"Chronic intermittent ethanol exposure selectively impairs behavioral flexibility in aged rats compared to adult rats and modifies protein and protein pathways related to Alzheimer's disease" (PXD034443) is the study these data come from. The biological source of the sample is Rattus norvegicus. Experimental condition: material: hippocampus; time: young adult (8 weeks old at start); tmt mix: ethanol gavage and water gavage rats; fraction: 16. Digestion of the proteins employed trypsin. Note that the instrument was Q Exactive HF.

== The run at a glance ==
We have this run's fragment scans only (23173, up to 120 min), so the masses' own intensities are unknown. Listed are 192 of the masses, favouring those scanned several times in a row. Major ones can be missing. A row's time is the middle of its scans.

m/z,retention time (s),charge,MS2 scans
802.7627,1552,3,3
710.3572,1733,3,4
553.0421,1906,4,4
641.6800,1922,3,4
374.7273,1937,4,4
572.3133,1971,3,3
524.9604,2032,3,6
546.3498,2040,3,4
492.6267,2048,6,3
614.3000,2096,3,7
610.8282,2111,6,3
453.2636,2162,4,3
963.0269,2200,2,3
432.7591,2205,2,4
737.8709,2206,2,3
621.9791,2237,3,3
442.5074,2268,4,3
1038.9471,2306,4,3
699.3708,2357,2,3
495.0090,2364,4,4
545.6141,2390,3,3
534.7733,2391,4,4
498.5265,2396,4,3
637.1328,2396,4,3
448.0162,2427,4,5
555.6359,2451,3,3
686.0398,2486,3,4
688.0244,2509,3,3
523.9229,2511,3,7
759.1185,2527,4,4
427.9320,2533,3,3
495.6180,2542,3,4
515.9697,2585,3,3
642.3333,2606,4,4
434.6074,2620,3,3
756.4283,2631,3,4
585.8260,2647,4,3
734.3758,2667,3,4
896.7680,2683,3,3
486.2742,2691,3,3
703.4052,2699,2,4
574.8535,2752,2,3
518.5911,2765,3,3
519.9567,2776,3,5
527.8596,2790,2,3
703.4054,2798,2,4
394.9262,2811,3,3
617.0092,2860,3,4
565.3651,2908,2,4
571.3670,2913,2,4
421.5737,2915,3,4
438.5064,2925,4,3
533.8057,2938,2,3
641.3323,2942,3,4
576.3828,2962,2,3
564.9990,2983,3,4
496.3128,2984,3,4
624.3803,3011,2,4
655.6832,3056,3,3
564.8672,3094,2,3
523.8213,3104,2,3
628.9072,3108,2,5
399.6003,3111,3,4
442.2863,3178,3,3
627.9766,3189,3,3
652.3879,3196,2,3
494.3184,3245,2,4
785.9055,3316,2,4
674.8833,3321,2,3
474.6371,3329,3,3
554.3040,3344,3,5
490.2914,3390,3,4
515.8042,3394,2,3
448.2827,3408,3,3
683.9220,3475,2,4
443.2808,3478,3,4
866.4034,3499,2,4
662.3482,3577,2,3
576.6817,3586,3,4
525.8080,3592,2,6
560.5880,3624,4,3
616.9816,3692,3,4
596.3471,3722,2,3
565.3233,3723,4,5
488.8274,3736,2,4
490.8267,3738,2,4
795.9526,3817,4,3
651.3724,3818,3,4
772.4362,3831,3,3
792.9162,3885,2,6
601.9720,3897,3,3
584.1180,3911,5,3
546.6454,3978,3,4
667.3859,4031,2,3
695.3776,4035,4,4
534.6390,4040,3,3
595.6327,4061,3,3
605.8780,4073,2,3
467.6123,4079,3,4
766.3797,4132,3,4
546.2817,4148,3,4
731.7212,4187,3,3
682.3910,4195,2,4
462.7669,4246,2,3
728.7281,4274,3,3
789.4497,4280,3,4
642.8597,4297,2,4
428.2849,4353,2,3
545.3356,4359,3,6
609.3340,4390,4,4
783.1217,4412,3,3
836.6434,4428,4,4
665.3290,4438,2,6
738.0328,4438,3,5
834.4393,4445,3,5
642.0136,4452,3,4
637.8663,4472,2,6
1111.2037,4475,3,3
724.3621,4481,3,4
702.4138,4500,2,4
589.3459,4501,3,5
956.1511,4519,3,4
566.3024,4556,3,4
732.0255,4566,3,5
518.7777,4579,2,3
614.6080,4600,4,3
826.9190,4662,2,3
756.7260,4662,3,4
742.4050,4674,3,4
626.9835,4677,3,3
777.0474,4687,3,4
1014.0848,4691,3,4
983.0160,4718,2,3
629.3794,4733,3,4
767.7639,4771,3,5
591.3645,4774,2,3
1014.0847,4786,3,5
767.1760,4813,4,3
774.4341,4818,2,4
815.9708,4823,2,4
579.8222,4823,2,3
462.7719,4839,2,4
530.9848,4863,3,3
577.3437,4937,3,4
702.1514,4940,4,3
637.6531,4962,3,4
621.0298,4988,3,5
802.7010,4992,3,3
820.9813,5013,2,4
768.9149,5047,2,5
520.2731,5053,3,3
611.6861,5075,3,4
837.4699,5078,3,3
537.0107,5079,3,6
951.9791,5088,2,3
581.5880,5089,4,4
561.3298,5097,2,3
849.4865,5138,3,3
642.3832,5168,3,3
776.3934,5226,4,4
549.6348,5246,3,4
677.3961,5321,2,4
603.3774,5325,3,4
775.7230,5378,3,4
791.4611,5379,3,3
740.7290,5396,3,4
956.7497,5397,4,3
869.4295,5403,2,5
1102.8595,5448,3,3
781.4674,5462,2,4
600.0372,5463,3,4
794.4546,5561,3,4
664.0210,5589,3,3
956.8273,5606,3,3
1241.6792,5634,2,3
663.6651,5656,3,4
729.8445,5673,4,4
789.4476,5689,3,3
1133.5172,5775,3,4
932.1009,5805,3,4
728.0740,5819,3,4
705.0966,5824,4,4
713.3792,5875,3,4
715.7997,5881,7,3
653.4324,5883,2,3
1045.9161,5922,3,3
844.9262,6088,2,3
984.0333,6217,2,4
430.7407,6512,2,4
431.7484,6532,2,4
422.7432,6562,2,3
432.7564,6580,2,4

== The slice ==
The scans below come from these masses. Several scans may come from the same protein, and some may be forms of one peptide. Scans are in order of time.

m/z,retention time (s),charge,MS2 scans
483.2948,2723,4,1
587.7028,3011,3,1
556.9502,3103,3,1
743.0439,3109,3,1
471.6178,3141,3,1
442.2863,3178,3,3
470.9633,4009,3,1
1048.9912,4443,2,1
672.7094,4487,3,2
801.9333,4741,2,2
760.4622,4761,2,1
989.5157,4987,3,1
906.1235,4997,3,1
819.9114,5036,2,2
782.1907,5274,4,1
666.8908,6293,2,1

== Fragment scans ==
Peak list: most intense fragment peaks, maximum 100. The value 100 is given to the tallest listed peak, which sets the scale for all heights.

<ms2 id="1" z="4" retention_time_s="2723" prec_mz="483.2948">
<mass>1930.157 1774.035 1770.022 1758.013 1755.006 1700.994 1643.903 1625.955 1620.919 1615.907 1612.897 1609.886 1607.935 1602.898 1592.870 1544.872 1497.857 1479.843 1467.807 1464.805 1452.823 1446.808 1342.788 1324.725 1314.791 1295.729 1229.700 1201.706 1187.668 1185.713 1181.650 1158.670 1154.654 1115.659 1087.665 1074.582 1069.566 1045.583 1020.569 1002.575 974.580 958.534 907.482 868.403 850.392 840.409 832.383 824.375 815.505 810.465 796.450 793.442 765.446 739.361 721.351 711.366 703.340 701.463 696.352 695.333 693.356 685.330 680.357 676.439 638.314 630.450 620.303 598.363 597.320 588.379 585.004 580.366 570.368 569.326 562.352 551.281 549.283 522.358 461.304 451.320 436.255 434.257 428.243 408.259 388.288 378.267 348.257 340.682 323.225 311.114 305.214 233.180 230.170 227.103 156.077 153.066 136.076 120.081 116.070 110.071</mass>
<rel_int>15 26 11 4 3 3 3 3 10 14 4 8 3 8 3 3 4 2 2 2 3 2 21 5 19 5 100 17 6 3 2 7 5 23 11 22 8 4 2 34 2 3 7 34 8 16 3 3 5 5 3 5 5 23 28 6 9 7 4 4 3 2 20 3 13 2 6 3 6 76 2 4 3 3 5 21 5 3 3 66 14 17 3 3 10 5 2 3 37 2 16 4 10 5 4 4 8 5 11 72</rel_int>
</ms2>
Fragment matches:
* 451.320 = y1
* 588.379 = y2
* 701.463 = y3
* 434.257 = b1
* 549.283 = b2
* 1229.700 = b5
* 1342.788 = b6
* 1479.843 = b7
* 570.368 = y2-H2O
* 1201.706 = a5
* 1314.791 = a6
* 1930.157 = precursor
* 796.450 = internal-DK(tmtpro)TF
* 110.071 = H immonium
* 120.081 = F immonium
* 305.214 = intact tag
Peptide: (tmtpro)-EDK(tmtpro)TFLHK(tmtpro)
Confidence: 80%
From: RCG22166 (rCG_22166, A6IP28), if the peptide is right

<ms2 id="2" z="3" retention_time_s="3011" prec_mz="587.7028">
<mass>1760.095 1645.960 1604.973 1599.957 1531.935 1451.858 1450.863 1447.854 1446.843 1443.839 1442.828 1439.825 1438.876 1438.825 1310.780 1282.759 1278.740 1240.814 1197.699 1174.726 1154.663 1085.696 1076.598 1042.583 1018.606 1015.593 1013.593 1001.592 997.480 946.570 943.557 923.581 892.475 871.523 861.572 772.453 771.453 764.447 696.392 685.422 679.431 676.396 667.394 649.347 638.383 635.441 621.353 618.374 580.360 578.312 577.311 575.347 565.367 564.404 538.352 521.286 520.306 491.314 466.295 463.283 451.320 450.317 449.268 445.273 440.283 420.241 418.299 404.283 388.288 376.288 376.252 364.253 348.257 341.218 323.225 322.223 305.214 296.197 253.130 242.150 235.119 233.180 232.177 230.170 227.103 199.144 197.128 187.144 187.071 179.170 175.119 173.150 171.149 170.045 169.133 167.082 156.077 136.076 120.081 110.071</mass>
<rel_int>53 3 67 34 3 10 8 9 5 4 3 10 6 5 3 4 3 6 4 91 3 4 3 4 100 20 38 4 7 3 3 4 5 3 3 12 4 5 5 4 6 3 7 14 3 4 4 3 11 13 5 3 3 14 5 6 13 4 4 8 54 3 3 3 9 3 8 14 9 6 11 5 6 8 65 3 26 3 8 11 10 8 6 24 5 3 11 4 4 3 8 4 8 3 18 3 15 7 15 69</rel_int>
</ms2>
Fragment matches: no ion series assigned
Peptide: no reliable match

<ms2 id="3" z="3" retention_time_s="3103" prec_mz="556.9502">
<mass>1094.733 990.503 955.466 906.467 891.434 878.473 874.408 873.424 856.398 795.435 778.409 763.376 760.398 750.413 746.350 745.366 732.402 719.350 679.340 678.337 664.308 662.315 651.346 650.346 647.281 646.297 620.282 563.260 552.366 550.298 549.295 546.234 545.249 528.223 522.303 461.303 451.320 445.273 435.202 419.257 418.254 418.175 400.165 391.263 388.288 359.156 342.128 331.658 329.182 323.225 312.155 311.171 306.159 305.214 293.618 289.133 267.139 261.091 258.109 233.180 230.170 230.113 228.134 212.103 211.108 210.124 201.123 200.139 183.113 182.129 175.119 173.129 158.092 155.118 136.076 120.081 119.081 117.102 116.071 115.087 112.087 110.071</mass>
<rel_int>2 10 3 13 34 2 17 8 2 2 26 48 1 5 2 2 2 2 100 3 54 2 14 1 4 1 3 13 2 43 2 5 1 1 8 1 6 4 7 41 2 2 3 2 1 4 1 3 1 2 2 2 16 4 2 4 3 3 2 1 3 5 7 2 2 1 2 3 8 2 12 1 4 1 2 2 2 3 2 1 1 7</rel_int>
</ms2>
Fragment matches:
* 175.119 = y1
* 306.159 = y2
* 435.202 = y3
* 563.260 = y4
* 664.308 = y5
* 763.376 = y6
* 891.434 = y7
* 990.503 = y8
* 419.257 = b1
* 550.298 = b2
* 679.340 = b3
* 778.409 = b4
* 906.467 = b5
* 158.092 = y1-NH3
* 289.133 = y2-NH3
* 418.175 = y3-NH3
* 545.249 = y4-H2O
* 546.234 = y4-NH3
* 646.297 = y5-H2O
* 647.281 = y5-NH3
* 745.366 = y6-H2O
* 746.350 = y6-NH3
* 873.424 = y7-H2O
* 874.408 = y7-NH3
* 662.315 = b3-NH3
* 760.398 = b4-H2O
* 391.263 = a1
* 522.303 = a2
* 651.346 = a3
* 750.413 = a4
* 878.473 = a5
* 173.129 = internal-VT-CO
* 183.113 = internal-VT-H2O
* 200.139 = internal-VQ-CO
* 201.123 = internal-VT
* 212.103 = internal-TQ-H2O
* 228.134 = internal-VQ
* 230.113 = internal-TQ
* 258.109 = internal-QE
* 261.091 = internal-ME
* 311.171 = internal-QVT-H2O
* 329.182 = internal-QVT
* 359.156 = internal-TQE
* 112.087 = R-NH3 immonium
* 305.214 = intact tag
Peptide: (tmtpro)-NMEVQVTQEMR
Confidence: 99%
From: C-Jun-amino-terminal kinase-interacting protein 3 (Mapk8ip3, E9PSK7)

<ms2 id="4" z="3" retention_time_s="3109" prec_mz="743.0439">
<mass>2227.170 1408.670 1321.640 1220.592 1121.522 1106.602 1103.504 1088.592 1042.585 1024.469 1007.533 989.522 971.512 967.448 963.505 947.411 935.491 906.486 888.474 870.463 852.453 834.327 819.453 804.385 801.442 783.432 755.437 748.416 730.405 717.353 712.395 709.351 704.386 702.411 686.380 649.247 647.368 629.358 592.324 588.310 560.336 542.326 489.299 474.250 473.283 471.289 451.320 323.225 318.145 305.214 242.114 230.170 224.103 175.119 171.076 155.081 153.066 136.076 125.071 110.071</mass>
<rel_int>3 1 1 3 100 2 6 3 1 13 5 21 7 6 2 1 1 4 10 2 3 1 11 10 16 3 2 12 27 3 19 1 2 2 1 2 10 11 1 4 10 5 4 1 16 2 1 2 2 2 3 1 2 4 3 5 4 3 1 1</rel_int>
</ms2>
Fragment matches:
* 175.119 = y1
* 473.283 = y5
* 588.310 = y6
* 717.353 = y7
* 804.385 = y8
* 967.448 = y9
* 1024.469 = y10
* 1121.522 = y11
* 1220.592 = y12
* 1321.640 = y13
* 1408.670 = y14
* 489.299 = b2
* 560.336 = b3
* 647.368 = b4
* 748.416 = b5
* 819.453 = b6
* 906.486 = b7
* 1007.533 = b8
* 1106.602 = b9
* 1103.504 = y11-H2O
* 471.289 = b2-H2O
* 542.326 = b3-H2O
* 629.358 = b4-H2O
* 730.405 = b5-H2O
* 801.442 = b6-H2O
* 888.474 = b7-H2O
* 989.522 = b8-H2O
* 1088.592 = b9-H2O
* 155.081 = internal-PG
* 318.145 = internal-PGY
* 649.247 = internal-PGYSED
* 136.076 = Y immonium
* 305.214 = intact tag
Peptide: (tmtpro)-PSASTASTVPGYSEDGGALR
Confidence: 99%
From: WD repeat domain phosphoinositide-interacting protein 1 (Wipi1, B2RYM2)

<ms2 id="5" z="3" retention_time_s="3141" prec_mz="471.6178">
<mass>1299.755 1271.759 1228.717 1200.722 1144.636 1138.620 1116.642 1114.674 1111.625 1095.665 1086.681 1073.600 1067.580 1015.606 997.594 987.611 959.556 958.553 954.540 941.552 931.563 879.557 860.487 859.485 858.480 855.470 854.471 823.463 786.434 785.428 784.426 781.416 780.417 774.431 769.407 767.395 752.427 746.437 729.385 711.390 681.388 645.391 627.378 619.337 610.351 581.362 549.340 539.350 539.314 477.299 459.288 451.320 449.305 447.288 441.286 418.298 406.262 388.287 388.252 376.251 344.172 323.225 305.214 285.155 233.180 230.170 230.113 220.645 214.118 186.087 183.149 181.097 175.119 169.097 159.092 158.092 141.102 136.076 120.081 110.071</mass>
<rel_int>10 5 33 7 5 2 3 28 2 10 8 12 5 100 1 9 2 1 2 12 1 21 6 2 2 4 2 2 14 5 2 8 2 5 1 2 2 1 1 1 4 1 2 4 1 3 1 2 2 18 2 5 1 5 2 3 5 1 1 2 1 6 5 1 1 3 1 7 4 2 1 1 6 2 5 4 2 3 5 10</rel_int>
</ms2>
Fragment matches: no ion series assigned
Peptide: no confident match

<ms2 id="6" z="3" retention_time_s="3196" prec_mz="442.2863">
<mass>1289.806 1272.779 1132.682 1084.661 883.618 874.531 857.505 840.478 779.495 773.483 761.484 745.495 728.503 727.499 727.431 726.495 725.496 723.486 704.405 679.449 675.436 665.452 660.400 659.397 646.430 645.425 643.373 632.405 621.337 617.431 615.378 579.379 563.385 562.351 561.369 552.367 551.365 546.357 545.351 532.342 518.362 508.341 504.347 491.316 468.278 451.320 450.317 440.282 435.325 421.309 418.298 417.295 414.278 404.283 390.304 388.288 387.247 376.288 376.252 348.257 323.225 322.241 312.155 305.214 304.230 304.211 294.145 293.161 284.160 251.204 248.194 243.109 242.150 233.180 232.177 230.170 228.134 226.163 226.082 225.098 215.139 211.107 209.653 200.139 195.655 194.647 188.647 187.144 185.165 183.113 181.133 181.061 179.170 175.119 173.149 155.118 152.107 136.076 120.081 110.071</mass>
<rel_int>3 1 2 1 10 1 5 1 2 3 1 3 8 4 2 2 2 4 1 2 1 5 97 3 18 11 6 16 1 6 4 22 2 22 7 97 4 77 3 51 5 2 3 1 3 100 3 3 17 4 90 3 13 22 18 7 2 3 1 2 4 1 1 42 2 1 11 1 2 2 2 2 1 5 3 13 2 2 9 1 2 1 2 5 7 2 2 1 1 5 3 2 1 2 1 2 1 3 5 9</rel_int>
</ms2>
Fragment matches:
* 451.320 = y1
* 226.163 = y1++
* 552.367 = y2
* 665.452 = y3
* 418.298 = b1
* 532.342 = b2
* 660.400 = b4
* 773.483 = b5
* 874.531 = b6
* 643.373 = b4-NH3
* 857.505 = b6-NH3
* 390.304 = a1
* 504.347 = a2
* 561.369 = a3
* 632.405 = a4
* 187.144 = internal-IT-CO
* 215.139 = internal-IT
* 242.150 = internal-GAI
* 243.109 = internal-NGA
* 305.214 = intact tag
Peptide: (tmtpro)-INGAITK(tmtpro)
Confidence: 95%
From: alpha-N-acetylgalactosaminide alpha-2,6-sialyltransferase (St6galnac2, A0A8I6A9Z9)

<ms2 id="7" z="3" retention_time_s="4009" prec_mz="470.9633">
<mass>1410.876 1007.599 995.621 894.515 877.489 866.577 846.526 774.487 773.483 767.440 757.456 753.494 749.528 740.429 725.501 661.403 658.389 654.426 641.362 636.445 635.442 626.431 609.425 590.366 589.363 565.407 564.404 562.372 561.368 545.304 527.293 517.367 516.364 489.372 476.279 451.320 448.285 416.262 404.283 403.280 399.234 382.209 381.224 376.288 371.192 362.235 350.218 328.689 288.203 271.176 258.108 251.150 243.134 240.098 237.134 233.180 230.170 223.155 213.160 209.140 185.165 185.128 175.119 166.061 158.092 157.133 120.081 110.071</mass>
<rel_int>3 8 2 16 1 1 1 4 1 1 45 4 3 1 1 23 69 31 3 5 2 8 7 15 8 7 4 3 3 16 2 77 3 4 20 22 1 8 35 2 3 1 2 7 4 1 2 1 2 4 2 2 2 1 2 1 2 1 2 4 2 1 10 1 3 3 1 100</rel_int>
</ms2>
Fragment matches:
* 175.119 = y1
* 288.203 = y2
* 416.262 = y3
* 545.304 = y4
* 658.389 = y5
* 757.456 = y6
* 894.515 = y7
* 1007.599 = y8
* 404.283 = b1
* 517.367 = b2
* 654.426 = b3
* 753.494 = b4
* 866.577 = b5
* 995.621 = b6
* 158.092 = y1-NH3
* 271.176 = y2-NH3
* 399.234 = y3-NH3
* 527.293 = y4-H2O
* 641.362 = y5-NH3
* 740.429 = y6-NH3
* 877.489 = y7-NH3
* 376.288 = a1
* 489.372 = a2
* 626.431 = a3
* 725.501 = a4
* 1410.876 = precursor
* 185.165 = internal-VL-CO
* 209.140 = internal-HV-CO
* 213.160 = internal-VL
* 223.155 = internal-LH-CO
* 237.134 = internal-HV
* 240.098 = internal-EQ-H2O
* 243.134 = internal-LE
* 251.150 = internal-LH
* 258.108 = internal-EQ
* 350.218 = internal-LHV
* 371.192 = internal-LEQ
* 110.071 = H immonium
Peptide: (tmtpro)-VLHVLEQIR
Confidence: 99%
From: APC regulator of WNT signaling pathway 2 (Apc2, A0ABK0LAD0)

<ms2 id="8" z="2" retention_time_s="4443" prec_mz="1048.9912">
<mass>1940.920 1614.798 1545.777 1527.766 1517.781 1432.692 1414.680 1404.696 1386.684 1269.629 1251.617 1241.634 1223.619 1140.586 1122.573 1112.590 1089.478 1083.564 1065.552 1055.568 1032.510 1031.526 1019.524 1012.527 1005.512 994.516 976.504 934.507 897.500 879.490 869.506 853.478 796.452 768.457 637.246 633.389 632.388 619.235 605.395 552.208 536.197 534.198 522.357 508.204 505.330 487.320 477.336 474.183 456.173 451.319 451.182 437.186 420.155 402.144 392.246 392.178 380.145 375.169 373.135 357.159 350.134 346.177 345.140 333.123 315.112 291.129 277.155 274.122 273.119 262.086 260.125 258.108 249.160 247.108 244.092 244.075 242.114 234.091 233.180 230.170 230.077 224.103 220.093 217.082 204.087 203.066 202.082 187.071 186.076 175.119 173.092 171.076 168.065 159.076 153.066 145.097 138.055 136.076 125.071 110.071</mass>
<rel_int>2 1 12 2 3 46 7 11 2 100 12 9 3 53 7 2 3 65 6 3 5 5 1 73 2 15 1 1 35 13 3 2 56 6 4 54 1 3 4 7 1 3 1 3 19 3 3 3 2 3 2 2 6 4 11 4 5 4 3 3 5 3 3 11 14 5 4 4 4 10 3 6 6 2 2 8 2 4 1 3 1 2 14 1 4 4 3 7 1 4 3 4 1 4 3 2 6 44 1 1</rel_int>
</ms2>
Fragment matches:
* 220.093 = y2
* 291.129 = y3
* 392.178 = y4
* 552.208 = y5
* 392.246 = b1
* 505.330 = b2
* 633.389 = b3
* 796.452 = b4
* 897.500 = b5
* 1012.527 = b6
* 1083.564 = b7
* 1140.586 = b8
* 1269.629 = b9
* 1432.692 = b10
* 1545.777 = b11
* 202.082 = y2-H2O
* 203.066 = y2-NH3
* 273.119 = y3-H2O
* 534.198 = y5-H2O
* 487.320 = b2-H2O
* 879.490 = b5-H2O
* 994.516 = b6-H2O
* 1065.552 = b7-H2O
* 1122.573 = b8-H2O
* 1251.617 = b9-H2O
* 1414.680 = b10-H2O
* 1527.766 = b11-H2O
* 477.336 = a2
* 605.395 = a3
* 768.457 = a4
* 869.506 = a5
* 1055.568 = a7
* 1112.590 = a8
* 1241.634 = a9
* 1404.696 = a10
* 1517.781 = a11
* 145.097 = internal-TA-CO
* 159.076 = internal-AS
* 173.092 = internal-TA
* 187.071 = internal-DA
* 217.082 = internal-TD
* 234.091 = internal-C(cam)T-CO
* 242.114 = internal-TAS-H2O
* 244.075 = internal-C(cam)T-H2O
* 244.092 = internal-DAG
* 249.160 = internal-YI-CO
* 258.108 = internal-AGE
* 260.125 = internal-TAS
* 262.086 = internal-C(cam)T
* 274.122 = internal-IC(cam)
* 277.155 = internal-YI
* 315.112 = internal-C(cam)TA-H2O
* 333.123 = internal-C(cam)TA
* 345.140 = internal-TDAG
* 350.134 = internal-GEY
* 357.159 = internal-IC(cam)T-H2O
* 373.135 = internal-DAGE
* 375.169 = internal-IC(cam)T
* 380.145 = internal-YTD
* 420.155 = internal-C(cam)TAS
* 437.186 = internal-YIC(cam)
* 451.182 = internal-YTDA
* 508.204 = internal-QYTD
* 136.076 = Y immonium
Peptide: (tmtpro)-SIQYTDAGEYIC(cam)TASN
Confidence: 99%
From: Neural cell adhesion molecule 1 (Ncam1, P13596)

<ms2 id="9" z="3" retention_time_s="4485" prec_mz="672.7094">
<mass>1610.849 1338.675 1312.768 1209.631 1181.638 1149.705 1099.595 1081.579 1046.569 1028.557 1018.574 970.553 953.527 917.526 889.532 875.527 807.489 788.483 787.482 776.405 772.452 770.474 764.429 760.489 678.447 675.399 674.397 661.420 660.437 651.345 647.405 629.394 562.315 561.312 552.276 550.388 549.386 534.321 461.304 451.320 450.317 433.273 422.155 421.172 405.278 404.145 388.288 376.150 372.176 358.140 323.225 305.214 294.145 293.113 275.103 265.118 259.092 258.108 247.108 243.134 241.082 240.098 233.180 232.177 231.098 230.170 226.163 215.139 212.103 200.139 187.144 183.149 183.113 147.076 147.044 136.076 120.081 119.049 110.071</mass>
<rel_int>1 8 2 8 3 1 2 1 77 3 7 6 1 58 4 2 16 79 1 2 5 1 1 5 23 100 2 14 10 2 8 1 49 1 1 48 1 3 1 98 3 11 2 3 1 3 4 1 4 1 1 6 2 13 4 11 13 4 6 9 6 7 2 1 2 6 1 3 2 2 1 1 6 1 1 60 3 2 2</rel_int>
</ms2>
Fragment matches:
* 451.320 = y1
* 226.163 = y1++
* 550.388 = y2
* 678.447 = y3
* 807.489 = y4
* 970.553 = y5
* 1099.595 = y6
* 433.273 = b1
* 562.315 = b2
* 675.399 = b3
* 788.483 = b4
* 917.526 = b5
* 1046.569 = b6
* 1209.631 = b7
* 1338.675 = b8
* 660.437 = y3-H2O
* 661.420 = y3-NH3
* 953.527 = y5-NH3
* 1081.579 = y6-H2O
* 770.474 = b4-H2O
* 1028.557 = b6-H2O
* 405.278 = a1
* 534.321 = a2
* 647.405 = a3
* 760.489 = a4
* 889.532 = a5
* 1018.574 = a6
* 1181.638 = a7
* 215.139 = internal-EL-CO
* 231.098 = internal-EE-CO
* 240.098 = internal-EQ-H2O
* 241.082 = internal-EE-H2O
* 243.134 = internal-EL
* 258.108 = internal-EQ
* 259.092 = internal-EE
* 265.118 = internal-EY-CO
* 275.103 = internal-EY-H2O
* 293.113 = internal-EY
* 372.176 = internal-LEE
* 404.145 = internal-EEY-H2O
* 421.172 = internal-YEQ
* 422.155 = internal-EEY
* 136.076 = Y immonium
* 305.214 = intact tag
Peptide: (tmtpro)-QELLEEYEQVK(tmtpro)
Confidence: 99%
From: Katanin p60 ATPase-containing subunit A-like 1 (Katnal1, Q5XIK7)

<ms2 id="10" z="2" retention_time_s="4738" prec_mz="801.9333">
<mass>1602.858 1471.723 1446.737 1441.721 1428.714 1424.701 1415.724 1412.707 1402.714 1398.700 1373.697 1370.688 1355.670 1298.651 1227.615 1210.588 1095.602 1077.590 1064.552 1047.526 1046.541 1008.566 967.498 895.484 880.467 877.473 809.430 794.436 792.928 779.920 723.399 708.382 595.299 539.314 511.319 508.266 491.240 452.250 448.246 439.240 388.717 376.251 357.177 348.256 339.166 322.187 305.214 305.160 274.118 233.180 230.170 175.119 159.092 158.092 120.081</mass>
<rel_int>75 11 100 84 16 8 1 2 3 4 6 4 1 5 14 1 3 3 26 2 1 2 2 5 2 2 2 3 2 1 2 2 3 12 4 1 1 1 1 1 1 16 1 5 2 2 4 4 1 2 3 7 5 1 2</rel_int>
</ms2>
Fragment matches:
* 175.119 = y1
* 322.187 = y2
* 508.266 = y3
* 595.299 = y4
* 708.382 = y5
* 809.430 = y6
* 880.467 = y7
* 967.498 = y8
* 1064.552 = y9
* 1227.615 = y10
* 376.251 = b1
* 539.314 = b2
* 723.399 = b4
* 794.436 = b5
* 895.484 = b6
* 1008.566 = b7
* 1095.602 = b8
* 158.092 = y1-NH3
* 305.160 = y2-NH3
* 491.240 = y3-NH3
* 1046.541 = y9-H2O
* 1047.526 = y9-NH3
* 1210.588 = y10-NH3
* 877.473 = b6-H2O
* 1077.590 = b8-H2O
* 348.256 = a1
* 511.319 = a2
* 792.928 = precursor-H2O++
* 1602.858 = precursor
* 357.177 = internal-PSAT
* 120.081 = F immonium
* 159.092 = W immonium
* 305.214 = intact tag
Peptide: (tmtpro)-AYPSATISWFR
Confidence: 99%
From: Neural cell adhesion molecule 1 (Ncam1, P13596)

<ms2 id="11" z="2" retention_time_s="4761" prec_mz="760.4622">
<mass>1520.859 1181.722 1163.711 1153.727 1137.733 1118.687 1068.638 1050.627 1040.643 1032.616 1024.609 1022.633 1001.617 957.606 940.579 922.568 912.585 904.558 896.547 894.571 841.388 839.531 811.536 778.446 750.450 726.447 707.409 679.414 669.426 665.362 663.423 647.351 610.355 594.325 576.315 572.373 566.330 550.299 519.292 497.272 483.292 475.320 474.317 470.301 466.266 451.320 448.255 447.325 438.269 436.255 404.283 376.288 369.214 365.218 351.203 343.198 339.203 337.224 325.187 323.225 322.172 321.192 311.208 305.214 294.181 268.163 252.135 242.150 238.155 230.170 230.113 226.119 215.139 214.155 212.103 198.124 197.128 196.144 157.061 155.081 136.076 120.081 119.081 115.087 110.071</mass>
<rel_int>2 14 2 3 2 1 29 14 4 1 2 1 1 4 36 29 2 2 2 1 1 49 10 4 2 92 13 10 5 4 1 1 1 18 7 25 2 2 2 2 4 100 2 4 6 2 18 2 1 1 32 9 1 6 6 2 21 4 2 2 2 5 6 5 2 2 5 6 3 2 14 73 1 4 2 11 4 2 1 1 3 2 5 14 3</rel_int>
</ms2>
Fragment matches: no ion series assigned
Peptide: no confident match

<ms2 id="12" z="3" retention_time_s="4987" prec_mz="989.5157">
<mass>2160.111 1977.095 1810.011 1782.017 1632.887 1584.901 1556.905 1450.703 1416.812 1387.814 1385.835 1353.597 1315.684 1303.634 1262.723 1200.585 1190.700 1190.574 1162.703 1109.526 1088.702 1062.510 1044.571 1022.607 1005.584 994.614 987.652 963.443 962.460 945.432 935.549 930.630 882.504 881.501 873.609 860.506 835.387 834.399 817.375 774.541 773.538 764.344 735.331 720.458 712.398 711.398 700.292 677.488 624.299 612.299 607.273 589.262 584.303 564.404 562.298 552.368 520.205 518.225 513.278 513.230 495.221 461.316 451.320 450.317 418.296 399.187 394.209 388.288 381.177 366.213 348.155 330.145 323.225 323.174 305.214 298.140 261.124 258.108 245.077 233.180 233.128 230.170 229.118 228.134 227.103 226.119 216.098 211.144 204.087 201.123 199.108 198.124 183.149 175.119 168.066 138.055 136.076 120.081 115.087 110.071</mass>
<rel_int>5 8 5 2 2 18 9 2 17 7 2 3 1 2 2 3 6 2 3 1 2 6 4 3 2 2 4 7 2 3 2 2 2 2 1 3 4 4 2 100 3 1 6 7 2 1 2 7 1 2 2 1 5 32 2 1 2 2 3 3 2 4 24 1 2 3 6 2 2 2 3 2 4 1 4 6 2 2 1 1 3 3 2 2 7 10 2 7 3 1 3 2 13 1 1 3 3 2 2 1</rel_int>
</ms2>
Fragment matches:
* 451.320 = y1
* 564.404 = y2
* 677.488 = y3
* 774.541 = y4
* 873.609 = y5
* 930.630 = y6
* 987.652 = y7
* 1088.702 = y8
* 1385.835 = y11
* 229.118 = b2
* 764.344 = b7
* 835.387 = b8
* 963.443 = b9
* 1062.510 = b10
* 1190.574 = b11
* 817.375 = b8-H2O
* 945.432 = b9-H2O
* 201.123 = a2
* 183.149 = internal-PI-CO
* 199.108 = internal-EP-CO
* 211.144 = internal-PI
* 216.098 = internal-TGG
* 227.103 = internal-EP
* 228.134 = internal-QV
* 233.128 = internal-PY-CO
* 245.077 = internal-DE
* 261.124 = internal-PY
* 298.140 = internal-PEA
* 330.145 = internal-PYS-H2O
* 348.155 = internal-PYS
* 399.187 = internal-PEAT
* 513.230 = internal-PEATGG
* 520.205 = internal-QFDE
* 607.273 = internal-PYSSTA
* 120.081 = F immonium
* 136.076 = Y immonium
* 305.214 = intact tag
Peptide: VEPYSSTAQVQFDEPEATGGVPILK(tmtpro)
Confidence: 99%
From: Neural cell adhesion molecule 1 (Ncam1, P13596)

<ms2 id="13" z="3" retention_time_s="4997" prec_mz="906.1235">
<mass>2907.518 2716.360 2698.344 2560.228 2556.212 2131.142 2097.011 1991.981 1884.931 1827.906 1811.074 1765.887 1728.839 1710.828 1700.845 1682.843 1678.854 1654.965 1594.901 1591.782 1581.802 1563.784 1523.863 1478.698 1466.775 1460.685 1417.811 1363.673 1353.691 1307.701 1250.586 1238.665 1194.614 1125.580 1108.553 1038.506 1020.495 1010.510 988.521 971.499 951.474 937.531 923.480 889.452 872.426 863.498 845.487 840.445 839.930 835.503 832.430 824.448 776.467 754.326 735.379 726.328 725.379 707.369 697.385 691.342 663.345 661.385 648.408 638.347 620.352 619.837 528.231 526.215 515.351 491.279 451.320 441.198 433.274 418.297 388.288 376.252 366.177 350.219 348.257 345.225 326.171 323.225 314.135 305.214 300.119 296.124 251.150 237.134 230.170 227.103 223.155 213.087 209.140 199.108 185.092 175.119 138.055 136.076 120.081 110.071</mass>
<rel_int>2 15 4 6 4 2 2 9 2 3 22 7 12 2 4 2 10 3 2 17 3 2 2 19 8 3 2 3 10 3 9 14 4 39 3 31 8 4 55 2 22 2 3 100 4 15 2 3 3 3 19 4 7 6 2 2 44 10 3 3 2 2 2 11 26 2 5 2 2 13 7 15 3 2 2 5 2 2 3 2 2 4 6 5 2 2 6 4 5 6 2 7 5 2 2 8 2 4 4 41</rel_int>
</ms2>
Fragment matches:
* 175.119 = y1
* 345.225 = y3
* 620.352 = y5
* 735.379 = y6
* 832.430 = y7
* 889.452 = y8
* 988.521 = y9
* 1125.580 = y10
* 1238.665 = y11
* 619.837 = y11++
* 1353.691 = y12
* 1466.775 = y13
* 1581.802 = y14
* 1678.854 = y15
* 839.930 = y15++
* 1765.887 = y16
* 1991.981 = y18
* 376.252 = b1
* 491.279 = b2
* 638.347 = b3
* 725.379 = b4
* 951.474 = b6
* 1038.506 = b7
* 1250.586 = b9
* 1363.673 = b10
* 1478.698 = b11
* 1591.782 = b12
* 1728.839 = b13
* 1827.906 = b14
* 1884.931 = b15
* 2097.011 = b17
* 872.426 = y8-NH3
* 971.499 = y9-NH3
* 1108.553 = y10-NH3
* 1563.784 = y14-H2O
* 707.369 = b4-H2O
* 1020.495 = b7-H2O
* 1460.685 = b11-H2O
* 1710.828 = b13-H2O
* 348.257 = a1
* 697.385 = a4
* 923.480 = a6
* 1010.510 = a7
* 1700.845 = a13
* 2716.360 = precursor
* 185.092 = internal-SP
* 199.108 = internal-PE-CO
* 209.140 = internal-HV-CO
* 213.087 = internal-PD
* 223.155 = internal-LH-CO
* 227.103 = internal-PE
* 237.134 = internal-HV
* 251.150 = internal-LH
* 296.124 = internal-SPE-H2O
* 300.119 = internal-SPD
* 314.135 = internal-SPE
* 326.171 = internal-PDL
* 350.219 = internal-LHV
* 366.177 = internal-DLH
* 441.198 = internal-PDLD
* 526.215 = internal-PESPD
* 691.342 = internal-PDLDLH
* 110.071 = H immonium
* 120.081 = F immonium
* 305.214 = intact tag
Peptide: (tmtpro)-ADFSPESPDLDLHVGPDFQGLR
Confidence: 99%
From: Protein-glucosylgalactosylhydroxylysine glucosidase (Pgghg, A6HXL9)

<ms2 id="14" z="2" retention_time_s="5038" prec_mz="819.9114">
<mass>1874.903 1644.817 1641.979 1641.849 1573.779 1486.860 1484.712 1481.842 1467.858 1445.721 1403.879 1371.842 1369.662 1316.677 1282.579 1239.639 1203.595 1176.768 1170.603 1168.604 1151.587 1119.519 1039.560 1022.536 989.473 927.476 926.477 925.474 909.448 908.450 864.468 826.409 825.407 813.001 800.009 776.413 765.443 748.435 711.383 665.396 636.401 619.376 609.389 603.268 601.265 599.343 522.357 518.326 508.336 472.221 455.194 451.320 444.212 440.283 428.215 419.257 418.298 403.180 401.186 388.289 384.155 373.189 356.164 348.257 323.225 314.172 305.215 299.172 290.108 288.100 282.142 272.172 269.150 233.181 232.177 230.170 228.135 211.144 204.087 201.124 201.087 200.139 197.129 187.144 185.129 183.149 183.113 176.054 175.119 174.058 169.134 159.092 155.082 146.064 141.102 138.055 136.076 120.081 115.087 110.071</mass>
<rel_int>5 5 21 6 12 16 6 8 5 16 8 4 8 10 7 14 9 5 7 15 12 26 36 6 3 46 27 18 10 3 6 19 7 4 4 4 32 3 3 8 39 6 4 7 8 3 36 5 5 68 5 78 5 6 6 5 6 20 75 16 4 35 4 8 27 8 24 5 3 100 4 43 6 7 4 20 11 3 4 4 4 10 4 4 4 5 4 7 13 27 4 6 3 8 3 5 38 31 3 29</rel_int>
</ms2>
Fragment matches:
* 451.320 = y1
* 522.357 = y2
* 636.401 = y3
* 765.443 = y4
* 925.474 = y5
* 174.058 = b1
* 288.100 = b2
* 401.186 = b3
* 472.221 = b4
* 601.265 = b5
* 619.376 = y3-NH3
* 908.450 = y5-NH3
* 384.155 = b3-NH3
* 455.194 = b4-NH3
* 146.064 = a1
* 373.189 = a3
* 299.172 = internal-NLA
* 314.172 = internal-LAE
* 428.215 = internal-NLAE
* 305.215 = intact tag
Peptide: (ac)-MNLAEIC(cam)ENAK(tmtpro)
Confidence: 99%
From: Katanin p60 ATPase-containing subunit A-like 1 (Katnal1, Q5XIK7)

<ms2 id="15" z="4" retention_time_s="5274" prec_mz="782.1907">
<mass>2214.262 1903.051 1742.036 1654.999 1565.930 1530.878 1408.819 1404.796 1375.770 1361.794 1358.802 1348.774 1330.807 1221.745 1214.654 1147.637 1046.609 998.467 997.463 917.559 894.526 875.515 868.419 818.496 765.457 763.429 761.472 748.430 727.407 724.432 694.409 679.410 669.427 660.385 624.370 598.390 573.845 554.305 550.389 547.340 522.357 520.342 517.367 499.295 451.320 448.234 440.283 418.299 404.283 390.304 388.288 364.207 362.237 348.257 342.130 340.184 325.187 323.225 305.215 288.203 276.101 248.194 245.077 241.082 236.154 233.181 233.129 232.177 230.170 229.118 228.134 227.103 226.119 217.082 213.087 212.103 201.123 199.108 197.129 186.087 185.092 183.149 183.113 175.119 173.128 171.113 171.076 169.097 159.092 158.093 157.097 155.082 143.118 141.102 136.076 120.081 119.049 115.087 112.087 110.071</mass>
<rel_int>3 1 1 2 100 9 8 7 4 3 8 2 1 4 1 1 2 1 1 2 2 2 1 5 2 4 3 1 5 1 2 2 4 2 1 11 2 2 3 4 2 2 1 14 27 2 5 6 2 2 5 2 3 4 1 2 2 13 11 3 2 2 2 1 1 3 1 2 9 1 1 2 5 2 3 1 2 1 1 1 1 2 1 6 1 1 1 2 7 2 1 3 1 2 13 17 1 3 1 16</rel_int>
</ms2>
Fragment matches: no ion series assigned
Peptide: none found

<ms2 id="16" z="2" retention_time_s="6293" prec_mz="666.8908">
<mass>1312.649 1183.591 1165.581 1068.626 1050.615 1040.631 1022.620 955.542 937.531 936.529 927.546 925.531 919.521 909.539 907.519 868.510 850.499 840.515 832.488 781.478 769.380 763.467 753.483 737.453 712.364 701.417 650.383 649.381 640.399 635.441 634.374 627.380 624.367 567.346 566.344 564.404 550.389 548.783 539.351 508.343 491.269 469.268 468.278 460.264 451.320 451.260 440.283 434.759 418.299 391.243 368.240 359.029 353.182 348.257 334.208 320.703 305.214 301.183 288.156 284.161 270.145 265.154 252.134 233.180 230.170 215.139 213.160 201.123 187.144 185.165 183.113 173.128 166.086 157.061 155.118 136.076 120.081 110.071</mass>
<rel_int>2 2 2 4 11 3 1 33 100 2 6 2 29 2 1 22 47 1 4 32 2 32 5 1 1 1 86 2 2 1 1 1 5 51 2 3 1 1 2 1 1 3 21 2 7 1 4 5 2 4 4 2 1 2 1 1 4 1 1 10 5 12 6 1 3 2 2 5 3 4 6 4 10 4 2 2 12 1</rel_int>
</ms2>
Fragment matches:
* 166.086 = y1
* 265.154 = y2
* 468.278 = b1
* 567.346 = b2
* 781.478 = b4
* 868.510 = b5
* 955.542 = b6
* 1068.626 = b7
* 650.383 = b3-H2O
* 763.467 = b4-H2O
* 850.499 = b5-H2O
* 937.531 = b6-H2O
* 1050.615 = b7-H2O
* 440.283 = a1
* 539.351 = a2
* 640.399 = a3
* 753.483 = a4
* 840.515 = a5
* 927.546 = a6
* 1040.631 = a7
* 173.128 = internal-VT-CO
* 183.113 = internal-VT-H2O
* 185.165 = internal-LV-CO
* 187.144 = internal-TI-CO
* 201.123 = internal-VT
* 213.160 = internal-LV
* 215.139 = internal-TI
* 270.145 = internal-ISS-H2O
* 288.156 = internal-ISS
* 120.081 = F immonium
* 136.076 = Y immonium
* 305.214 = intact tag
Peptide: (tmtpro)-YVTISSLVF
Confidence: 99%
From: WD repeat domain phosphoinositide-interacting protein 1 (Wipi1, B2RYM2)

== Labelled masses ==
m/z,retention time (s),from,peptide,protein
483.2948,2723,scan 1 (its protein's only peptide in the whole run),(tmtpro)-EDK(tmtpro)TFLHK(tmtpro) (uncertain),"RCG22166 (A6IP28), if the peptide is right (rests on one peptide)"
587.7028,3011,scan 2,no label,-
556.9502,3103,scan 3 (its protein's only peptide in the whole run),(tmtpro)-NMEVQVTQEMR,Mapk8ip3 (rests on one peptide)
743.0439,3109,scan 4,(tmtpro)-PSASTASTVPGYSEDGGALR,Wipi1
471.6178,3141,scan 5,no label,-
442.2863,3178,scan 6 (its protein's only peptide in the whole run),(tmtpro)-INGAITK(tmtpro),St6galnac2 (rests on one peptide)
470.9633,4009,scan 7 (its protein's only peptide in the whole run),(tmtpro)-VLHVLEQIR,Apc2 (rests on one peptide)
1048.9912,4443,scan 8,(tmtpro)-SIQYTDAGEYIC(cam)TASN,Ncam1
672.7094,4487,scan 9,(tmtpro)-QELLEEYEQVK(tmtpro),Katnal1
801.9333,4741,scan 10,(tmtpro)-AYPSATISWFR,Ncam1
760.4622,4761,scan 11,no label,-
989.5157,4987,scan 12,VEPYSSTAQVQFDEPEATGGVPILK(tmtpro),Ncam1
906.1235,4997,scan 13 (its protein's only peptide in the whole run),(tmtpro)-ADFSPESPDLDLHVGPDFQGLR,Pgghg (rests on one peptide)
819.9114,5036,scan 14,(ac)-MNLAEIC(cam)ENAK(tmtpro),Katnal1
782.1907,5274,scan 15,no label,-
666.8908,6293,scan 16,(tmtpro)-YVTISSLVF,Wipi1

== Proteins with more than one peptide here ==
- Scans 4 and 16: 2 peptides of WD repeat domain phosphoinositide-interacting protein 1 (Wipi1, B2RYM2). These scans cover residues 232-240 and 388-407 of its 446 residues.
- Scans 8, 10 and 12: 3 peptides of Neural cell adhesion molecule 1 (Ncam1, P13596). These scans cover residues 385-400, 441-451 and 519-543 of its 858 residues.
- Scans 9 and 14: 2 peptides of Katanin p60 ATPase-containing subunit A-like 1 (Katnal1, Q5XIK7). These scans cover residues 1-11 and 57-67 of its 488 residues.